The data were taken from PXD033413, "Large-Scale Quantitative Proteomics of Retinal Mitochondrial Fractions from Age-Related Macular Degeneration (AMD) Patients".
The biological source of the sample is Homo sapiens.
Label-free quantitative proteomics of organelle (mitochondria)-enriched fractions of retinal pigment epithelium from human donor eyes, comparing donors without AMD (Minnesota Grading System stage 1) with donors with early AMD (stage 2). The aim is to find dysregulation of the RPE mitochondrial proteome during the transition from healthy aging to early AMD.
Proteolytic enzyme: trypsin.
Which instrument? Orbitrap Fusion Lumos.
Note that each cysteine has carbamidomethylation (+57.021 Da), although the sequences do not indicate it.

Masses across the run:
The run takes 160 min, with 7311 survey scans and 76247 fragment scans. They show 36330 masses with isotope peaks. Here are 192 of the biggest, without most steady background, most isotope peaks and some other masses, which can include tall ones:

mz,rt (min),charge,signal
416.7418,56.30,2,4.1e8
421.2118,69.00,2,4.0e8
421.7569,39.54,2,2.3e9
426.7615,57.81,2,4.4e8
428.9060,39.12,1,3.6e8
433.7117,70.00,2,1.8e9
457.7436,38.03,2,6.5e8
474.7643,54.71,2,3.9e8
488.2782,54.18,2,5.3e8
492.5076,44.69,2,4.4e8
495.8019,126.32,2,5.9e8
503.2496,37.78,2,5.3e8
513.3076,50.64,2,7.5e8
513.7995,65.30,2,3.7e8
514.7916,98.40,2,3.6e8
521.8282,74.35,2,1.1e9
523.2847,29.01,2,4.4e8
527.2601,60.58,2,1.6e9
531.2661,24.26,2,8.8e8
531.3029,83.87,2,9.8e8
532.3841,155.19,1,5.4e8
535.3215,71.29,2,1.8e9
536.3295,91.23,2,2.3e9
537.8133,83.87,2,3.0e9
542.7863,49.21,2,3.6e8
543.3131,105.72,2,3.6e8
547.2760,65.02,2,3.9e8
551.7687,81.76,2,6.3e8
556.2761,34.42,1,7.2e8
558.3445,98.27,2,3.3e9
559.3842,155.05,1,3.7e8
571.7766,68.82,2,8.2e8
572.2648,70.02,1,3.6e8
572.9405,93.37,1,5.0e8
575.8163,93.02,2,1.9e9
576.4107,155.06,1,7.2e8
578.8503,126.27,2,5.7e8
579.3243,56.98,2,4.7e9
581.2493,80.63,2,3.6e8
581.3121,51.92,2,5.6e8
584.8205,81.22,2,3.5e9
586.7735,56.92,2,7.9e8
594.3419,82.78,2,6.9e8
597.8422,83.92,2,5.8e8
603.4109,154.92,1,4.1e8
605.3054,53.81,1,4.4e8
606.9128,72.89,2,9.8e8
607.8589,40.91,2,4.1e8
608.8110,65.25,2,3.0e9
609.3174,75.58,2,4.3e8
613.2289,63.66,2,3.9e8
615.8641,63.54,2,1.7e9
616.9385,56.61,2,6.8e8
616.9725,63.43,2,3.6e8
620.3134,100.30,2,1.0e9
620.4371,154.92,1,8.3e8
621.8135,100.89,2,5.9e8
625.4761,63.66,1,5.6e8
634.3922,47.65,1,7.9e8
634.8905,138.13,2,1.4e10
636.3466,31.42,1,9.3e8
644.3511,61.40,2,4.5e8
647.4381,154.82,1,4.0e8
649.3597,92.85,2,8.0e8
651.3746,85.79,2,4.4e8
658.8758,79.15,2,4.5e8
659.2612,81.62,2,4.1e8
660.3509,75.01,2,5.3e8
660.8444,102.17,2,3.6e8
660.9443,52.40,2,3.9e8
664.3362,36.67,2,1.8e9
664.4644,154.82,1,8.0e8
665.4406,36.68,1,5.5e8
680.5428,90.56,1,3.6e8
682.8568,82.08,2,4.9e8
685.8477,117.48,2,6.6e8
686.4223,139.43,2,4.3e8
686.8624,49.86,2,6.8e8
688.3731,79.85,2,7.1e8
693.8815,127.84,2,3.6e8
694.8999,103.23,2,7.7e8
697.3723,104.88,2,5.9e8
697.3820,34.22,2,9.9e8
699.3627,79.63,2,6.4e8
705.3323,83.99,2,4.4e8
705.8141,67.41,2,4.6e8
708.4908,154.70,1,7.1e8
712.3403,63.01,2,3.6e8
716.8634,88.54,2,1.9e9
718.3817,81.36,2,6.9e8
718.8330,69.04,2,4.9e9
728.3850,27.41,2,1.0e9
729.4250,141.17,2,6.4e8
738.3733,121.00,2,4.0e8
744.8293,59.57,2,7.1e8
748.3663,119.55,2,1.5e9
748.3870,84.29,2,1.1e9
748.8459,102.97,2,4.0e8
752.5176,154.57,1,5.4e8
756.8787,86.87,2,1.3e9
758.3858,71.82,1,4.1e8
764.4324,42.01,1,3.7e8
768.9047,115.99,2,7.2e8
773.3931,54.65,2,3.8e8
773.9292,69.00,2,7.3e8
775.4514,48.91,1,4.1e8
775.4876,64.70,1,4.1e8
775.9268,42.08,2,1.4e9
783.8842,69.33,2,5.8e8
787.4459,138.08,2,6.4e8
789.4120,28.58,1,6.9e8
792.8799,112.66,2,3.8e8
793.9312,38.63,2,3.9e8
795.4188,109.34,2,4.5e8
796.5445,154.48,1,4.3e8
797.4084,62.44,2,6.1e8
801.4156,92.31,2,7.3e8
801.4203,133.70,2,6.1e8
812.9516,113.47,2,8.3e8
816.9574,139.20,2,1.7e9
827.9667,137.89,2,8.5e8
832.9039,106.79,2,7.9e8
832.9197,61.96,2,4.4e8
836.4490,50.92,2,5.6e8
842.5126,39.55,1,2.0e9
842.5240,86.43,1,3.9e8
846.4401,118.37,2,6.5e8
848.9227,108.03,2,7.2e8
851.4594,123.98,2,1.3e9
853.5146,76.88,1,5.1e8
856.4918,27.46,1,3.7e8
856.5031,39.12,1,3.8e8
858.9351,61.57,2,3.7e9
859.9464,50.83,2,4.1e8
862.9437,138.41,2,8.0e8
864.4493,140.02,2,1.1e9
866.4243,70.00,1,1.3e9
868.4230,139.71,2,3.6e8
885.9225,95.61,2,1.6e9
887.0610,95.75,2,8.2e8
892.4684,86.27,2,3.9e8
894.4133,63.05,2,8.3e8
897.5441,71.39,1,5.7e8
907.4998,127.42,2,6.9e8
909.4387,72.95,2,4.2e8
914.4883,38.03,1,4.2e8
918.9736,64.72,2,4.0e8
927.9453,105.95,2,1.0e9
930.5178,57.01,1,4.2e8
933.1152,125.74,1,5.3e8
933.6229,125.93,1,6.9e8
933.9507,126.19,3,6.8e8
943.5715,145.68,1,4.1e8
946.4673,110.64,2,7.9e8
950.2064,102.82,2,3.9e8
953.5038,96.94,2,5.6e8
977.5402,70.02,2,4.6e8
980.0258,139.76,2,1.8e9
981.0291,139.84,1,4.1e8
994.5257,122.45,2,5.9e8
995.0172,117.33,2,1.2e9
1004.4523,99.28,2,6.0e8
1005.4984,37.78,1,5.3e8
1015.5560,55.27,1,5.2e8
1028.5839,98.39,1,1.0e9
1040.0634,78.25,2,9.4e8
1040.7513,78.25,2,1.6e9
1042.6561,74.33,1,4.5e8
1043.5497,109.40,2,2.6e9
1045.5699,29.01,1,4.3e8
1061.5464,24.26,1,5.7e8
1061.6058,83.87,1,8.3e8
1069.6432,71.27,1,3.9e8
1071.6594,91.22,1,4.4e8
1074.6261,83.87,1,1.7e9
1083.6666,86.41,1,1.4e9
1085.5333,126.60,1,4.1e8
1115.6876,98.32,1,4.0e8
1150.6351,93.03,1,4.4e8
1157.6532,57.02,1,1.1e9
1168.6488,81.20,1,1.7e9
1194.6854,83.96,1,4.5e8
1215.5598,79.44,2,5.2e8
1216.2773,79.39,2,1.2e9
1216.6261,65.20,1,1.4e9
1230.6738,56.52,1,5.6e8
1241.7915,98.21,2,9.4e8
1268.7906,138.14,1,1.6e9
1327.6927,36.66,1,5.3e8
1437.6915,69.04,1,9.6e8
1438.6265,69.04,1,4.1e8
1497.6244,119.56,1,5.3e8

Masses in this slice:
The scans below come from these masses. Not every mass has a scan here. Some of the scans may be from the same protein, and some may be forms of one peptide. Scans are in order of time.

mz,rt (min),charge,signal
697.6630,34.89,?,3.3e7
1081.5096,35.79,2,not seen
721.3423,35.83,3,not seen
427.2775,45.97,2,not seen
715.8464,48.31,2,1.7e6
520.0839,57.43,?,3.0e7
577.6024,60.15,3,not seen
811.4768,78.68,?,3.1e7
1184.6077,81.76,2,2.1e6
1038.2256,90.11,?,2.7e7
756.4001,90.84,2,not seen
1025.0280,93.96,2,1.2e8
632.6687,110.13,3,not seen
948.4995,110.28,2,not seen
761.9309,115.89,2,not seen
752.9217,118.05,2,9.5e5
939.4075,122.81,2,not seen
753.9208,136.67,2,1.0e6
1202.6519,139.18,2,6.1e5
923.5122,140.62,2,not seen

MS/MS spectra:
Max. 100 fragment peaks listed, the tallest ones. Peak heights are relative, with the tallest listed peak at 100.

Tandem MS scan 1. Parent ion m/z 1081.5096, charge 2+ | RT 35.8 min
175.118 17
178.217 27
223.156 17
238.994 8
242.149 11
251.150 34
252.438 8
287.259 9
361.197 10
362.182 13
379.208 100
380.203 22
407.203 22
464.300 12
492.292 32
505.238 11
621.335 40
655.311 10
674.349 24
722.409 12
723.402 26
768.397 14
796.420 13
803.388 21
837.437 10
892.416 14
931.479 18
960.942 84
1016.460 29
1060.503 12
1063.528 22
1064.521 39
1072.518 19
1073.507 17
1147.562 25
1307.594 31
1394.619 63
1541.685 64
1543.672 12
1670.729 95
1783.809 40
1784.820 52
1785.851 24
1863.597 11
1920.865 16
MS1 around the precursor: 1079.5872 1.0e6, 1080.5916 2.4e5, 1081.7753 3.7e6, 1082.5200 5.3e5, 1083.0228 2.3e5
Proposed sequence: IQHLEFSCSEKEQEIER
Confidence: 0.99
Alternative assignments: none found
From: Voltage-gated hydrogen channel 1 (HVCN1, Q96D96)
Fragment annotation: 175.118 [y(1)], 223.156 [HL-CO internal], 242.149 [b(2)], 251.150 [HL internal], 361.197 [b(3)-H2O], 362.182 [b(3)-NH3], 379.208 [b(3)], 464.300 [a(4)], 492.292 [b(4)], 621.335 [b(5)], 674.349 [y(5)], 768.397 [b(6)], 803.388 [y(6)], 892.416 [y(14)^2], 931.479 [y(7)], 960.942 [y(15)^2], 1016.460 [y(16)-NH3^2], 1072.518 [prec-H2O^2], 1147.562 [y(9)], 1307.594 [y(10)], 1394.619 [y(11)], 1541.685 [y(12)], 1670.729 [y(13)], 1783.809 [y(14)], 1784.820 [y(14) iso1], 1920.865 [y(15)]

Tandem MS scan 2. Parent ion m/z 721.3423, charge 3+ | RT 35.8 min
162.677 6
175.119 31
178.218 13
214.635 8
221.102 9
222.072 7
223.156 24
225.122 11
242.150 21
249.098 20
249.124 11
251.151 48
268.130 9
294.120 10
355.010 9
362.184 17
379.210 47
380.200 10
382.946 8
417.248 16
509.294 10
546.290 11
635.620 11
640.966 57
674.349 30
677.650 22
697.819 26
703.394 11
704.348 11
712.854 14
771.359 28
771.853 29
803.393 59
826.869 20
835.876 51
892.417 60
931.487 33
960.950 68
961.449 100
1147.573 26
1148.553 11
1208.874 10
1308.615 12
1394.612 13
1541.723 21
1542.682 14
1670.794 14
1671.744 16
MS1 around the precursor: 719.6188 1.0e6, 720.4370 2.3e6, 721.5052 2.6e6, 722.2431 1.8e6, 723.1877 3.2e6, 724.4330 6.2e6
The same neutral mass as scan 1, in a different charge state and at about the same time. The peaks in common include that scan's y(1), y(5), y(6), y(7), y(9), y(11), y(14)^2 and y(15)^2.
Proposed sequence: IQHLEFSCSEKEQEIER
Confidence: 0.99
Alternative assignments: none found
From: Voltage-gated hydrogen channel 1 (HVCN1, Q96D96)
Fragment annotation: 175.119 [y(1)], 223.156 [HL-CO internal], 225.122 [b(2)-NH3], 242.150 [b(2)], 251.151 [HL internal], 362.184 [b(3)-NH3], 379.210 [b(3)], 417.248 [y(3)], 546.290 [y(4)], 640.966 [y(15)^3], 674.349 [y(5)], 697.819 [y(11)^2], 771.359 [y(12)^2], 803.393 [y(6)], 826.869 [y(13)-H2O^2], 835.876 [y(13)^2], 892.417 [y(14)^2], 931.487 [y(7)], 960.950 [y(15)^2], 961.449 [y(15)^2 iso1], 1147.573 [y(9)], 1394.612 [y(11)]

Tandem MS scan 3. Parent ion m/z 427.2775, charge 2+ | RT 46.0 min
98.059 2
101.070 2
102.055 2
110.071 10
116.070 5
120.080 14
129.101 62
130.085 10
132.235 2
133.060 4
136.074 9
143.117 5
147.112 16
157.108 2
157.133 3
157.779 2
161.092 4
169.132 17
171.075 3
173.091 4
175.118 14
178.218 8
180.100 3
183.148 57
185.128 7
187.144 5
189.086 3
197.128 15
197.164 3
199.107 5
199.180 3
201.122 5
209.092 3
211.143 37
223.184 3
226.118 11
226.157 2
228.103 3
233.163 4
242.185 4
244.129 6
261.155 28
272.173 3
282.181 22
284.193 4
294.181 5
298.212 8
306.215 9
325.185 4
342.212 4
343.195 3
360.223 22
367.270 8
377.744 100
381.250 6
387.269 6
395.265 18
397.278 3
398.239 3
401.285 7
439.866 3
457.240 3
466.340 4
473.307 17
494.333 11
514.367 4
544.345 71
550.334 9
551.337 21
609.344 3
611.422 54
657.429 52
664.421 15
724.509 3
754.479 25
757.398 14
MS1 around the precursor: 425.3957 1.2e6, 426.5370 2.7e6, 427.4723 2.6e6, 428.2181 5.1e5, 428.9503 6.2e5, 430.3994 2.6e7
Proposed sequence: VPLAIVNK
Confidence: 0.99
Alternative assignments: none found
From: Cytoplasmic dynein 1 heavy chain 1 (DYNC1H1, Q14204)
Fragment annotation: 129.101 [y(1)-H2O], 130.085 [y(1)-NH3], 147.112 [y(1)], 157.133 [LA-CO internal], 169.132 [a(2)], 183.148 [PL-CO internal], 185.128 [LA internal], 197.128 [b(2)], 211.143 [PL internal], 244.129 [y(2)-NH3], 261.155 [y(2)], 282.181 [PLA internal], 298.212 [LAI internal], 342.212 [y(3)-H2O], 343.195 [y(3)-NH3], 360.223 [y(3)], 377.744 [y(7)^2], 381.250 [b(4)], 395.265 [PLAI internal], 397.278 [LAIV internal], 398.239 [AIVN internal], 466.340 [a(5)], 473.307 [y(4)], 494.333 [b(5)], 544.345 [y(5)], 657.429 [y(6)], 754.479 [y(7)]

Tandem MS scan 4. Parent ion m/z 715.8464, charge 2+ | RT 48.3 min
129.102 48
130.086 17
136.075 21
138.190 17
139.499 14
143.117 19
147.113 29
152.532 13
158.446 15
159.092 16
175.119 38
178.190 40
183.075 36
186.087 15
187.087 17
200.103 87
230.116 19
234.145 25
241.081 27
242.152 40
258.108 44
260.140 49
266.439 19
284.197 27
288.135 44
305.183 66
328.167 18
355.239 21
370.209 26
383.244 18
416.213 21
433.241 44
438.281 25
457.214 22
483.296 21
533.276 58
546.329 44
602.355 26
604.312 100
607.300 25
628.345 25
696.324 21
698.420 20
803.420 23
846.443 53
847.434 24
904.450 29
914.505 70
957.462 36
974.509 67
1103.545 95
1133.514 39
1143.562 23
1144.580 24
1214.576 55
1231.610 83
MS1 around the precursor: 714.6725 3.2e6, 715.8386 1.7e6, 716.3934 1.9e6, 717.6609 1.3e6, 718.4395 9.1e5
Proposed sequence: AQQEQELAAD[-18.0106]AFK
Confidence: 0.85
Alternative assignments: something unlisted, 0.15
From: Glucosidase 2 subunit beta (PRKCSH, P14314)
Fragment annotation: 129.102 [y(1)-H2O], 130.086 [y(1)-NH3], 147.113 [y(1)], 183.075 [b(2)-NH3], 200.103 [b(2)], 328.167 [b(3)], 457.214 [b(4)], 533.276 [y(5)], 604.312 [y(6)], 607.300 [y(11)-H2O^2], 846.443 [y(8)], 957.462 [y(9)-NH3], 974.509 [y(9)], 1103.545 [y(10)], 1214.576 [y(11)-NH3], 1231.610 [y(11)]

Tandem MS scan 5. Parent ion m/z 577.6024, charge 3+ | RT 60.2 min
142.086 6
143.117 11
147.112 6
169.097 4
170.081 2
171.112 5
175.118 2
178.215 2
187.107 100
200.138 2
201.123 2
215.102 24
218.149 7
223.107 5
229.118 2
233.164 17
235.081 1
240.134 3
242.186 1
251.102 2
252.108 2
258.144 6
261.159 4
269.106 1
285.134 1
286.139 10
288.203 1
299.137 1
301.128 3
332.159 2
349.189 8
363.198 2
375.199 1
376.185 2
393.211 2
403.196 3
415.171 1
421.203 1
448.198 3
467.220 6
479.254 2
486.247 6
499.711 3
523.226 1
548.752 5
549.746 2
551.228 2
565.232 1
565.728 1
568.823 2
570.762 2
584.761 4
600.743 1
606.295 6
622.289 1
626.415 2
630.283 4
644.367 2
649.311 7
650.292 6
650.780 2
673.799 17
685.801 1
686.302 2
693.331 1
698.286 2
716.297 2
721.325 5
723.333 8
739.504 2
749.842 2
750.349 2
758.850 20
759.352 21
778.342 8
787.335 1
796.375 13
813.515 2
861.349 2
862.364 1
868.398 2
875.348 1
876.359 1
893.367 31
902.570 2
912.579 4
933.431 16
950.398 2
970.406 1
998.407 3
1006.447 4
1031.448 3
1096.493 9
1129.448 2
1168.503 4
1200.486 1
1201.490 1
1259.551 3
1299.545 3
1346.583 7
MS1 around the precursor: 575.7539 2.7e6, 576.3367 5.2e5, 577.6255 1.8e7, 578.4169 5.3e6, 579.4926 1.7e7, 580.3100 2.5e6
Proposed sequence: DVAVSYYHFYHMAK
Confidence: 0.99
Alternative assignments: none found
From: Sulfotransferase 1A1 (SULT1A1, P50225) (or a close relative)
Fragment annotation: 143.117 [VA-CO internal], 147.112 [y(1)], 171.112 [VA internal], 187.107 [a(2)], 200.138 [y(2)-H2O], 201.123 [y(2)-NH3], 215.102 [b(2)], 218.149 [y(2)], 223.107 [SY-CO internal], 251.102 [SY internal], 258.144 [a(3)], 269.106 [HM internal], 285.134 [HF internal], 286.139 [b(3)], 301.128 [YH internal], 332.159 [y(3)-NH3], 349.189 [y(3)], 421.203 [AVSY internal], 448.198 [YHF internal], 467.220 [y(7)^2], 486.247 [y(4)], 548.752 [y(8)^2], 630.283 [y(9)^2], 649.311 [y(5)], 673.799 [y(10)^2], 723.333 [y(11)^2], 749.842 [y(12)-H2O^2], 750.349 [y(12)-NH3^2], 758.850 [y(12)^2], 759.352 [y(12)^2 iso1], 796.375 [y(6)], 933.431 [y(7)], 1096.493 [y(8)], 1259.551 [y(9)], 1346.583 [y(10)]

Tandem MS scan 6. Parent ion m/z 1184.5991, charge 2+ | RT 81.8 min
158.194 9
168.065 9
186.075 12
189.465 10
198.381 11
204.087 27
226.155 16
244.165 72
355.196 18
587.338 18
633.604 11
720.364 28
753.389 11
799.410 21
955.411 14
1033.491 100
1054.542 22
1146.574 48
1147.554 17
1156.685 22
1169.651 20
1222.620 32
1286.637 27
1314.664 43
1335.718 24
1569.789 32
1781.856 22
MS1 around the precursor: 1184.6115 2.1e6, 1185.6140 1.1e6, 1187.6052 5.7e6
Proposed sequence: YRSEALPTDLPAPSAPDLTEPK
Confidence: 0.90
Alternative assignments: none found
From: Glucosidase 2 subunit beta (PRKCSH, P14314)
Fragment annotation: 226.155 [y(2)-H2O], 244.165 [y(2)], 355.196 [y(3)-H2O], 587.338 [y(5)], 720.364 [b(6)], 799.410 [y(7)], 1033.491 [b(9)], 1054.542 [y(10)], 1146.574 [b(10)], 1222.620 [y(12)], 1314.664 [b(12)], 1335.718 [y(13)], 1569.789 [b(15)], 1781.856 [b(17)]

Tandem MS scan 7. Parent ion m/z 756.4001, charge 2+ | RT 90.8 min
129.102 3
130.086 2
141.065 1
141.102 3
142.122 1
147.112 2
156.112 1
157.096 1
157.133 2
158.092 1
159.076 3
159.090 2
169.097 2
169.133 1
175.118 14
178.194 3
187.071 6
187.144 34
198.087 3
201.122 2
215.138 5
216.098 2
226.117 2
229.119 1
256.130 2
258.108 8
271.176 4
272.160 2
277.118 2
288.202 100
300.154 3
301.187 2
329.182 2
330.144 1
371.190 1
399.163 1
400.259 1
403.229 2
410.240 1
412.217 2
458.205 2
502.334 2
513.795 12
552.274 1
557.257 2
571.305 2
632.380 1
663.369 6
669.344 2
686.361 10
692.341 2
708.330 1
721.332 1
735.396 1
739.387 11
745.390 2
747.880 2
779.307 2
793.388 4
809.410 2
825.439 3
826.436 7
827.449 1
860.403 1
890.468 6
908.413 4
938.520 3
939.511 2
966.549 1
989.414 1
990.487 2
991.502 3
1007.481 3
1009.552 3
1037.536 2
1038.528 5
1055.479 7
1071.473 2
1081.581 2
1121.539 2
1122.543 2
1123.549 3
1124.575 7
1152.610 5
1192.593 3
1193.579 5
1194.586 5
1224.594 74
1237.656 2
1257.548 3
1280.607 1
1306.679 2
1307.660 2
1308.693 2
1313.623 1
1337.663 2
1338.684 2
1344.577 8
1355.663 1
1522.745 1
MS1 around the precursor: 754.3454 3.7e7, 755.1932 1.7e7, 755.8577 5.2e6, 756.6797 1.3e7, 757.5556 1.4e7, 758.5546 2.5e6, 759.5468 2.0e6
Proposed sequence: GEALDALRPWDLR
Confidence: 0.99
Alternative assignments: none found
From: Chondroadherin-like protein (CHADL, Q6NUI6)
Fragment annotation: 158.092 [y(1)-NH3], 159.076 [a(2)], 159.090 [W immonium], 175.118 [y(1)], 187.071 [b(2)], 201.122 [LD-CO internal], 229.119 [LD internal], 258.108 [b(3)], 271.176 [y(2)-NH3], 288.202 [y(2)], 300.154 [ALD internal], 371.190 [b(4)], 399.163 [PWD internal], 403.229 [y(3)], 513.795 [y(8)^2], 557.257 [b(6)], 571.305 [y(9)^2], 663.369 [y(11)^2], 669.344 [b(12)^2], 686.361 [y(5)], 747.880 [prec-NH3^2], 809.410 [b(8)-NH3], 825.439 [y(6)-NH3], 826.436 [b(8)], 938.520 [y(7)-NH3], 1009.552 [y(8)-NH3], 1124.575 [y(9)-NH3], 1224.594 [b(11)], 1237.656 [y(10)-NH3], 1308.693 [y(11)-NH3]

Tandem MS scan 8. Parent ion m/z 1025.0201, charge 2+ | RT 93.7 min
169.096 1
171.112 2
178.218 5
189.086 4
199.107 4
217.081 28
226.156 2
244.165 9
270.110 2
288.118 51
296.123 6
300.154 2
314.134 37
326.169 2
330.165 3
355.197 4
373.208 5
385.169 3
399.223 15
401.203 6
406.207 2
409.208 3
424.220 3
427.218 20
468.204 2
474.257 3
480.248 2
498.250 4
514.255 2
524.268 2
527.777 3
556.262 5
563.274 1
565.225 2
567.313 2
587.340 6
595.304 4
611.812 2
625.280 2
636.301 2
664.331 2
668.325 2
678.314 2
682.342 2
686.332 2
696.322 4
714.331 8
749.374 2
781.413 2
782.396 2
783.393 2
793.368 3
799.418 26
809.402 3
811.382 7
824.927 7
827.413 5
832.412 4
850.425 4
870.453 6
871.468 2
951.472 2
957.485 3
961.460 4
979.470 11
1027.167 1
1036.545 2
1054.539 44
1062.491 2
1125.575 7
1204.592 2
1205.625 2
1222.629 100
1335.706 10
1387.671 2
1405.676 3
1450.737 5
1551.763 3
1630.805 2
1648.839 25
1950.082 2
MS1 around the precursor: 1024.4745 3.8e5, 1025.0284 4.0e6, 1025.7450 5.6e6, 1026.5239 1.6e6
Against scan 6, the neutral mass is about 319.16 Da lighter. Recurring here: scan 6's y(2), y(5), y(7), y(10), y(12) and y(13). Moved by the same mass: that scan's b(6) to 401.203 (b(4) here), b(9) to 714.331 (b(7) here), b(10) to 827.413 (b(8) here).
Proposed sequence: SEALPTDLPAPSAPDLTEPK
Confidence: 0.99
Alternative assignments: none found
From: Glucosidase 2 subunit beta (PRKCSH, P14314)
Fragment annotation: 169.096 [PA internal], 171.112 [PT-CO internal], 189.086 [a(2)], 199.107 [PT internal], 217.081 [b(2)], 226.156 [y(2)-H2O], 244.165 [y(2)], 270.110 [b(3)-H2O], 288.118 [b(3)], 296.123 [PTD-H2O internal], 314.134 [PTD internal], 326.169 [DLP internal], 330.165 [TDL internal], 355.197 [y(3)-H2O], 373.208 [y(3)], 401.203 [b(4)], 424.220 [PAPSA internal], 427.218 [LPTD internal], 468.204 [PSAPD internal], 474.257 [y(4)], 480.248 [b(5)-H2O], 498.250 [b(5)], 524.268 [PTDLP internal], 527.777 [y(10)^2], 556.262 [PDLTE internal], 587.340 [y(5)], 595.304 [PTDLPA internal], 611.812 [y(12)^2], 686.332 [a(7)], 696.322 [b(7)-H2O], 714.331 [b(7)], 781.413 [y(7)-H2O], 782.396 [y(7)-NH3], 799.418 [y(7)], 809.402 [b(8)-H2O], 824.927 [y(16)^2], 827.413 [b(8)], 870.453 [y(8)], 957.485 [y(9)], 1054.539 [y(10)], 1125.575 [y(11)], 1222.629 [y(12)], 1335.706 [y(13)], 1450.737 [y(14)], 1648.839 [y(16)]

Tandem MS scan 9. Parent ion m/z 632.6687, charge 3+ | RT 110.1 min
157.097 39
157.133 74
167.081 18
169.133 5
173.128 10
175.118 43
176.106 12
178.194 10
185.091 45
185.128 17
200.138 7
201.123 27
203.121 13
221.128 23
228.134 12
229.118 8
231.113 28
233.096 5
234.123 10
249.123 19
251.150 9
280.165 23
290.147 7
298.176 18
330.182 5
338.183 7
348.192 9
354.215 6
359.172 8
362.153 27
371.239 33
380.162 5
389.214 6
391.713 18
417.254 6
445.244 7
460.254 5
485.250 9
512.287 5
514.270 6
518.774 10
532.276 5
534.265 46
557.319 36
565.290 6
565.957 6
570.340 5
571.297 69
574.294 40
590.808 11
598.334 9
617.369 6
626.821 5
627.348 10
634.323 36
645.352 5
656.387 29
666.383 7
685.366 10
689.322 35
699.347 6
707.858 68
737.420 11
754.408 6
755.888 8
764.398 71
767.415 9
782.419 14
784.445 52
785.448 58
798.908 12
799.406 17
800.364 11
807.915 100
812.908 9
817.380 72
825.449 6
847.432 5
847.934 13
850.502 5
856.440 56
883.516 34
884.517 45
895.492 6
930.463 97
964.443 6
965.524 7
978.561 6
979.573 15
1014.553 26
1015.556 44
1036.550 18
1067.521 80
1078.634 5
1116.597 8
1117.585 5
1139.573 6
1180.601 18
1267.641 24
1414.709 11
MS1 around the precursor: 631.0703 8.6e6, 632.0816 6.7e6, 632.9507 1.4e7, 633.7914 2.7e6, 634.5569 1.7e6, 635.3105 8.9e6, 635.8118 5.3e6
Proposed sequence: ALPSLFSLHLQDNAVDR
Confidence: 0.99
Alternative assignments: none found
From: Chondroadherin-like protein (CHADL, Q6NUI6)
Fragment annotation: 157.097 [PS-CO internal], 157.133 [a(2)], 167.081 [PS-H2O internal], 173.128 [SL-CO internal], 175.118 [y(1)], 185.091 [PS internal], 185.128 [b(2)], 201.123 [SL internal], 251.150 [LH internal], 280.165 [LPS-H2O internal], 290.147 [y(2)], 298.176 [LPS internal], 330.182 [SLF-H2O internal], 338.183 [SLH internal], 348.192 [SLF internal], 389.214 [y(3)], 445.244 [PSLF internal], 460.254 [y(4)], 485.250 [FSLH internal], 532.276 [PSLFS internal], 534.265 [y(9)^2], 571.297 [y(15)^3], 574.294 [y(5)], 590.808 [y(10)^2], 634.323 [y(11)^2], 689.322 [y(6)], 699.347 [y(12)-NH3^2], 707.858 [y(12)^2], 755.888 [y(13)-NH3^2], 764.398 [y(13)^2], 798.908 [y(14)-H2O^2], 799.406 [y(14)-NH3^2], 807.915 [y(14)^2], 817.380 [y(7)], 847.432 [y(15)-H2O^2], 847.934 [y(15)-NH3^2], 856.440 [y(15)^2], 930.463 [y(8)], 1067.521 [y(9)], 1180.601 [y(10)], 1267.641 [y(11)], 1414.709 [y(12)]
Looks chimeric with: FTMVQVWPVR, charge 2, m/z 631.84; its peaks: 249.123 [b(2)], 371.239 [y(3)], 380.162 [b(3)], 557.319 [y(4)], 656.387 [y(5)], 784.445 [y(6)], 883.516 [y(7)], 1014.553 [y(8)]

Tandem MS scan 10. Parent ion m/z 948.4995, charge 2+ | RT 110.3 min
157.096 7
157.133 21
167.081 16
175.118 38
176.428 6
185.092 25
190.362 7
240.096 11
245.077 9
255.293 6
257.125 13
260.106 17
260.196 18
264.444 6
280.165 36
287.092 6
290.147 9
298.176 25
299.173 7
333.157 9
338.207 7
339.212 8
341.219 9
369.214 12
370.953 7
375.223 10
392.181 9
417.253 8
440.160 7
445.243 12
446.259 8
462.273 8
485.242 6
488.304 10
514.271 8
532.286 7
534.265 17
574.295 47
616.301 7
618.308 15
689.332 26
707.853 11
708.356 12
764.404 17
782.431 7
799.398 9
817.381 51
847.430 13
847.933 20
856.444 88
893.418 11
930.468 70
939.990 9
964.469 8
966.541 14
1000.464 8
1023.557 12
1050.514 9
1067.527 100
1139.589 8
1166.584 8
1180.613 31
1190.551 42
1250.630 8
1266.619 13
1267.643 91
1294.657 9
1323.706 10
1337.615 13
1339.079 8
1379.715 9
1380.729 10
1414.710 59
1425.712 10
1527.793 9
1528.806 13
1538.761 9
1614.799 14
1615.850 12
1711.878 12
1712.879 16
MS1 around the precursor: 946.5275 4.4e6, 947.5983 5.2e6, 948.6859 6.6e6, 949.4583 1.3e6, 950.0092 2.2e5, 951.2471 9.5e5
Same neutral mass as scan 9, in a different charge state and at about the same time. Shared peaks include that scan's y(9), y(9)^2, y(10), y(11), y(12), y(12)^2, y(13)^2 and y(15)^2.
Proposed sequence: ALPSLFSLHLQDNAVDR
Confidence: 0.99
Alternative assignments: none found
From: Chondroadherin-like protein (CHADL, Q6NUI6)
Fragment annotation: 157.096 [PS-CO internal], 157.133 [a(2)], 167.081 [PS-H2O internal], 175.118 [y(1)], 185.092 [PS internal], 280.165 [LPS-H2O internal], 290.147 [y(2)], 298.176 [LPS internal], 341.219 [a(4)], 369.214 [b(4)], 445.243 [PSLF internal], 534.265 [y(9)^2], 574.295 [y(5)], 689.332 [y(6)], 707.853 [y(12)^2], 708.356 [y(12)^2 iso1], 764.404 [y(13)^2], 799.398 [y(14)-NH3^2], 817.381 [y(7)], 847.430 [y(15)-H2O^2], 847.933 [y(15)-NH3^2], 856.444 [y(15)^2], 930.468 [y(8)], 939.990 [prec-NH3^2], 966.541 [b(9)], 1067.527 [y(9)], 1180.613 [y(10)], 1250.630 [y(11)-NH3], 1267.643 [y(11)], 1414.710 [y(12)], 1527.793 [y(13)], 1528.806 [y(13) iso1], 1711.878 [y(15)], 1712.879 [y(15) iso1]

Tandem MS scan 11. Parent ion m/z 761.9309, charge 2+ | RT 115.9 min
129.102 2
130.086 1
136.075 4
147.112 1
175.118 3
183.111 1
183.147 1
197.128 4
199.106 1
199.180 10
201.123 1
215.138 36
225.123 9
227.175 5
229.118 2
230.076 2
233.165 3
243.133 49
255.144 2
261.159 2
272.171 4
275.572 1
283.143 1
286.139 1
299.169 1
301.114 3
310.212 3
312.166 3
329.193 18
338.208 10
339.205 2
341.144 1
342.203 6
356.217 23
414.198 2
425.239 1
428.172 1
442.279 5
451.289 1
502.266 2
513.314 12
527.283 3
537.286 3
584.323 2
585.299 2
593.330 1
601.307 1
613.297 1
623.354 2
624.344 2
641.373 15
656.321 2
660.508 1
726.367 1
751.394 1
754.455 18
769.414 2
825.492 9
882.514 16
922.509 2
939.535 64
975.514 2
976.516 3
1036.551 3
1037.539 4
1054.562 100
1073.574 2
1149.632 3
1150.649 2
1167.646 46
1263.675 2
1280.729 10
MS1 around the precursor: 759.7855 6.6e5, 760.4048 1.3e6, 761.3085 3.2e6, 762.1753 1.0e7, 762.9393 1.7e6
Proposed sequence: ELLLDGGALQALGPR
Confidence: 0.99
Alternative assignments: none found
From: Chondroadherin-like protein (CHADL, Q6NUI6)
Fragment annotation: 175.118 [y(1)], 199.180 [LL-CO internal], 201.123 [LD-CO internal], 215.138 [a(2)], 225.123 [b(2)-H2O], 227.175 [LL internal], 229.118 [LD internal], 230.076 [DGG internal], 243.133 [b(2)], 255.144 [y(2)-NH3], 272.171 [y(2)], 286.139 [LDG internal], 299.169 [GGAL internal], 301.114 [DGGA internal], 312.166 [y(3)-NH3], 329.193 [y(3)], 338.208 [b(3)-H2O], 339.205 [ALGP internal], 342.203 [LLD internal], 356.217 [b(3)], 442.279 [y(4)], 451.289 [b(4)-H2O], 513.314 [y(5)], 584.323 [b(5)], 624.344 [y(6)-NH3], 641.373 [y(6)], 751.394 [b(8)-H2O], 754.455 [y(7)], 769.414 [b(8)], 825.492 [y(8)], 882.514 [y(9)], 922.509 [y(10)-NH3], 939.535 [y(10)], 1036.551 [y(11)-H2O], 1037.539 [y(11)-NH3], 1054.562 [y(11)], 1149.632 [y(12)-H2O], 1167.646 [y(12)], 1280.729 [y(13)]

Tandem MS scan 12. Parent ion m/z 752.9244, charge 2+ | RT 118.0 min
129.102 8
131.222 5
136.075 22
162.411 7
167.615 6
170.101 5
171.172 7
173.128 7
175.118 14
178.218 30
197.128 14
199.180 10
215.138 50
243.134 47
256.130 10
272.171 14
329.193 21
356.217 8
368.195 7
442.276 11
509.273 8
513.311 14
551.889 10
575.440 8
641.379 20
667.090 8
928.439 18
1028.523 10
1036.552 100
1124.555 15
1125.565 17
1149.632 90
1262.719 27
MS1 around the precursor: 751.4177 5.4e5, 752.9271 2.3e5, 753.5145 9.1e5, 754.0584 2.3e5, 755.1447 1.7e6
Relative to scan 11, the neutral mass is about 18.01 Da lighter. Recurring here: that scan's b(2), b(3), y(1), y(2), y(3), y(4) and y(5). Shifted by that mass: that scan's y(11) to 1036.552, y(12) to 1149.632, y(13) to 1262.719.
Proposed sequence: ELLLD[-18.0106]GGALQALGPR
Confidence: 0.85
Alternative assignments: something unlisted, 0.15
From: Chondroadherin-like protein (CHADL, Q6NUI6)
Fragment annotation: 175.118 [y(1)], 215.138 [a(2)], 243.134 [b(2)], 272.171 [y(2)], 329.193 [y(3)], 356.217 [b(3)], 442.276 [y(4)], 513.311 [y(5)], 1036.552 [y(11)], 1149.632 [y(12)], 1262.719 [y(13)]

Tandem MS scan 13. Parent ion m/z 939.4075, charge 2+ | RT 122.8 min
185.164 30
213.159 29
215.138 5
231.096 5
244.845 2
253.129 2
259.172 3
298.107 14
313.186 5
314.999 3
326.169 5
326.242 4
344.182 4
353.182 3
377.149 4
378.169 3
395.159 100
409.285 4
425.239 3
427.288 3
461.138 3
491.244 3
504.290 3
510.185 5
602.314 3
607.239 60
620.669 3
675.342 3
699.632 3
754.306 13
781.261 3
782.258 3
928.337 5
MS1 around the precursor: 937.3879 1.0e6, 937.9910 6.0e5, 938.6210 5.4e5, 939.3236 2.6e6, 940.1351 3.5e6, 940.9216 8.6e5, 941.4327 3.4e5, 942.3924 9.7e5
Proposed sequence: unassigned

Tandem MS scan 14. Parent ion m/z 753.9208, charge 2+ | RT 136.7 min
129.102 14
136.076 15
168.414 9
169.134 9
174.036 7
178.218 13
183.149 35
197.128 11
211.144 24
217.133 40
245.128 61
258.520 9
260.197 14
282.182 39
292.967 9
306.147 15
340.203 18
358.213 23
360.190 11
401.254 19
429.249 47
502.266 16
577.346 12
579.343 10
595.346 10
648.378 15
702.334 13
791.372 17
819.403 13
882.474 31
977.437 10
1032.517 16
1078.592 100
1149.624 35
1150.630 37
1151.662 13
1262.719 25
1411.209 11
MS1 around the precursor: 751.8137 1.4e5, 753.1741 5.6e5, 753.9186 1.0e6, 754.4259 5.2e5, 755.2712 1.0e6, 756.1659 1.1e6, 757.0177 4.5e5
Proposed sequence: FPIAPVYAASMVLK
Confidence: 0.99
Alternative assignments: none found
From: Acetyl-CoA acetyltransferase, mitochondrial (ACAT1, P24752)
Fragment annotation: 129.102 [y(1)-H2O], 136.076 [Y immonium], 169.134 [PV-CO internal], 183.149 [PI-CO internal], 197.128 [PV internal], 211.144 [PI internal], 217.133 [a(2)], 245.128 [b(2)], 260.197 [y(2)], 282.182 [PIA internal], 306.147 [YAA internal], 340.203 [b(3)-H2O], 358.213 [b(3)], 360.190 [PVY internal], 401.254 [a(4)], 429.249 [b(4)], 502.266 [PVYAA internal], 577.346 [y(5)], 648.378 [y(6)], 882.474 [y(8)], 1078.592 [y(10)], 1149.624 [y(11)], 1150.630 [y(11) iso1], 1262.719 [y(12)]

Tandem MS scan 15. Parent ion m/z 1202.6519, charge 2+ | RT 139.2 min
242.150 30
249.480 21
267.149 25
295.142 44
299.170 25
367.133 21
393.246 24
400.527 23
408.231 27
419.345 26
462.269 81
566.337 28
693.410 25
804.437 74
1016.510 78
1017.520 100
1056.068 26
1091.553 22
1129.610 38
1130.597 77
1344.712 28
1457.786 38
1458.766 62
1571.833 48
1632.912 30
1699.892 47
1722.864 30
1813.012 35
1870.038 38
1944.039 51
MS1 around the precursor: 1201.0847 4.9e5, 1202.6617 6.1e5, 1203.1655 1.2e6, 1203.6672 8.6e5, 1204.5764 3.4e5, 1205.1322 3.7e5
Proposed sequence: FFLQGIQLNTILPDARDPAFK
Confidence: 0.90
Alternative assignments: none found
From: Lysosome-associated membrane glycoprotein 1 (LAMP1, P11279)
Fragment annotation: 267.149 [a(2)], 295.142 [b(2)], 299.170 [LQG internal], 408.231 [b(3)], 462.269 [y(4)], 804.437 [y(7)], 1016.510 [y(9)], 1017.520 [y(9) iso1], 1056.068 [b(19)^2], 1129.610 [y(10)], 1457.786 [y(13)]

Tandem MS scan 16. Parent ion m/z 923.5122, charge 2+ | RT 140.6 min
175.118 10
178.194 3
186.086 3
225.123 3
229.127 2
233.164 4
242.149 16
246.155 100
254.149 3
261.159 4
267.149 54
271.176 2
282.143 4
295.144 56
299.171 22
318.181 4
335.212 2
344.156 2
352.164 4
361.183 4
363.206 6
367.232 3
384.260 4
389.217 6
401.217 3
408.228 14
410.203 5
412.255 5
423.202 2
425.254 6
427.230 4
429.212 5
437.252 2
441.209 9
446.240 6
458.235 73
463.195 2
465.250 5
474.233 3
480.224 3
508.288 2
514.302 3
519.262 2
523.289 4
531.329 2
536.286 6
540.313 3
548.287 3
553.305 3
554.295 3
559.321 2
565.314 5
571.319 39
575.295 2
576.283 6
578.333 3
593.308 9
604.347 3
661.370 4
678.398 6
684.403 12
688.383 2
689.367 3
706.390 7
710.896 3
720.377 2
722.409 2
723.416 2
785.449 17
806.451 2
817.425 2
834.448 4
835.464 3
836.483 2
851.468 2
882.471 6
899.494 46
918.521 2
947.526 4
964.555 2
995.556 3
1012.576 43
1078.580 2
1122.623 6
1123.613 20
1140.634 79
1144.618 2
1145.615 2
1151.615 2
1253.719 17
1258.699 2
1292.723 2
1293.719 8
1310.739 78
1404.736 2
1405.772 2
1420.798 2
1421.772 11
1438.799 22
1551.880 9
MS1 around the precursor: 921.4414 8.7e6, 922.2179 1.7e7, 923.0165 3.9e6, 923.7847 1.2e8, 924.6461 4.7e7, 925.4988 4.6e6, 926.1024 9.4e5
Compared with scan 15, the neutral mass is about 558.28 Da lighter. Recurring here: scan 15's b(2) and b(3). Moved by the same mass: that scan's y(7) to 246.155 (y(2) here), y(9) to 458.235 (y(4) here), y(10) to 571.319 (y(5) here), y(13) to 899.494 (y(8) here).
Proposed sequence: FFLQGIQLNTILPDAR
Confidence: 0.99
Alternative assignments: none found
From: Lysosome-associated membrane glycoprotein 1 (LAMP1, P11279)
Fragment annotation: 175.118 [y(1)], 186.086 [QG internal], 229.127 [y(2)-NH3], 233.164 [FL-CO internal], 242.149 [LQ internal], 246.155 [y(2)], 261.159 [FL internal], 267.149 [a(2)], 295.144 [b(2)], 299.171 [LQG internal], 344.156 [y(3)-NH3], 361.183 [y(3)], 389.217 [FLQ internal], 408.228 [b(3)], 412.255 [LQGI internal], 427.230 [QGIQ internal], 441.209 [y(4)-NH3], 446.240 [FLQG internal], 458.235 [y(4)], 508.288 [a(4)], 519.262 [b(4)-NH3], 536.286 [b(4)], 553.305 [y(5)-H2O], 554.295 [y(5)-NH3], 565.314 [a(5)], 571.319 [y(5)], 575.295 [b(5)-H2O], 576.283 [b(5)-NH3], 593.308 [b(5)], 678.398 [a(6)], 684.403 [y(6)], 688.383 [b(6)-H2O], 689.367 [b(6)-NH3], 706.390 [b(6)], 710.896 [y(13)-H2O^2], 785.449 [y(7)], 806.451 [a(7)], 817.425 [b(7)-NH3], 834.448 [b(7)], 882.471 [y(8)-NH3], 899.494 [y(8)], 947.526 [b(8)], 995.556 [y(9)-NH3], 1012.576 [y(9)], 1122.623 [y(10)-H2O], 1123.613 [y(10)-NH3], 1140.634 [y(10)], 1144.618 [b(10)-H2O], 1145.615 [b(10)-H2O iso1], 1253.719 [y(11)], 1292.723 [y(12)-H2O], 1293.719 [y(12)-NH3], 1310.739 [y(12)], 1420.798 [y(13)-H2O], 1421.772 [y(13)-NH3], 1438.799 [y(13)], 1551.880 [y(14)]

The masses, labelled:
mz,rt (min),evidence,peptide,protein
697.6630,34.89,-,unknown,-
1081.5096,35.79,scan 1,IQHLEFSCSEKEQEIER,HVCN1
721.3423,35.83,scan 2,IQHLEFSCSEKEQEIER,HVCN1
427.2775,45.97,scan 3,VPLAIVNK,DYNC1H1
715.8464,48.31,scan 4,AQQEQELAAD[-18.0106]AFK,PRKCSH
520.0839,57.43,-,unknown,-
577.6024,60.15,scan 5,DVAVSYYHFYHMAK,SULT1A1 (or a close relative)
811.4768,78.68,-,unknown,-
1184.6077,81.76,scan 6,YRSEALPTDLPAPSAPDLTEPK,PRKCSH
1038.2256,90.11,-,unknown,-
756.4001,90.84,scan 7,GEALDALRPWDLR,CHADL
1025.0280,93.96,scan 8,SEALPTDLPAPSAPDLTEPK,PRKCSH
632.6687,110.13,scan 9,ALPSLFSLHLQDNAVDR,CHADL
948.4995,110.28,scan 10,ALPSLFSLHLQDNAVDR,CHADL
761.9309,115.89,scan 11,ELLLDGGALQALGPR,CHADL
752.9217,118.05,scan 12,ELLLD[-18.0106]GGALQALGPR,CHADL
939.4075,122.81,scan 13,unknown,-
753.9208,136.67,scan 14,FPIAPVYAASMVLK,ACAT1
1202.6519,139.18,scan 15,FFLQGIQLNTILPDARDPAFK,LAMP1
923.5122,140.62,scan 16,FFLQGIQLNTILPDAR,LAMP1

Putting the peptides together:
- Scans 4, 6 and 8: 3 peptides of Glucosidase 2 subunit beta (PRKCSH, P14314). These scans cover residues 207-219 and 280-301 of its 528 residues.
- Scans 7, 9, 10, 11 and 12: 3 peptides of Chondroadherin-like protein (CHADL, Q6NUI6). These scans cover residues 258-272, 344-356 and 519-535 of its 762 residues.
- Scans 15 and 16: 2 peptides of Lysosome-associated membrane glycoprotein 1 (LAMP1, P11279). These scans cover residues 299-319 of its 417 residues.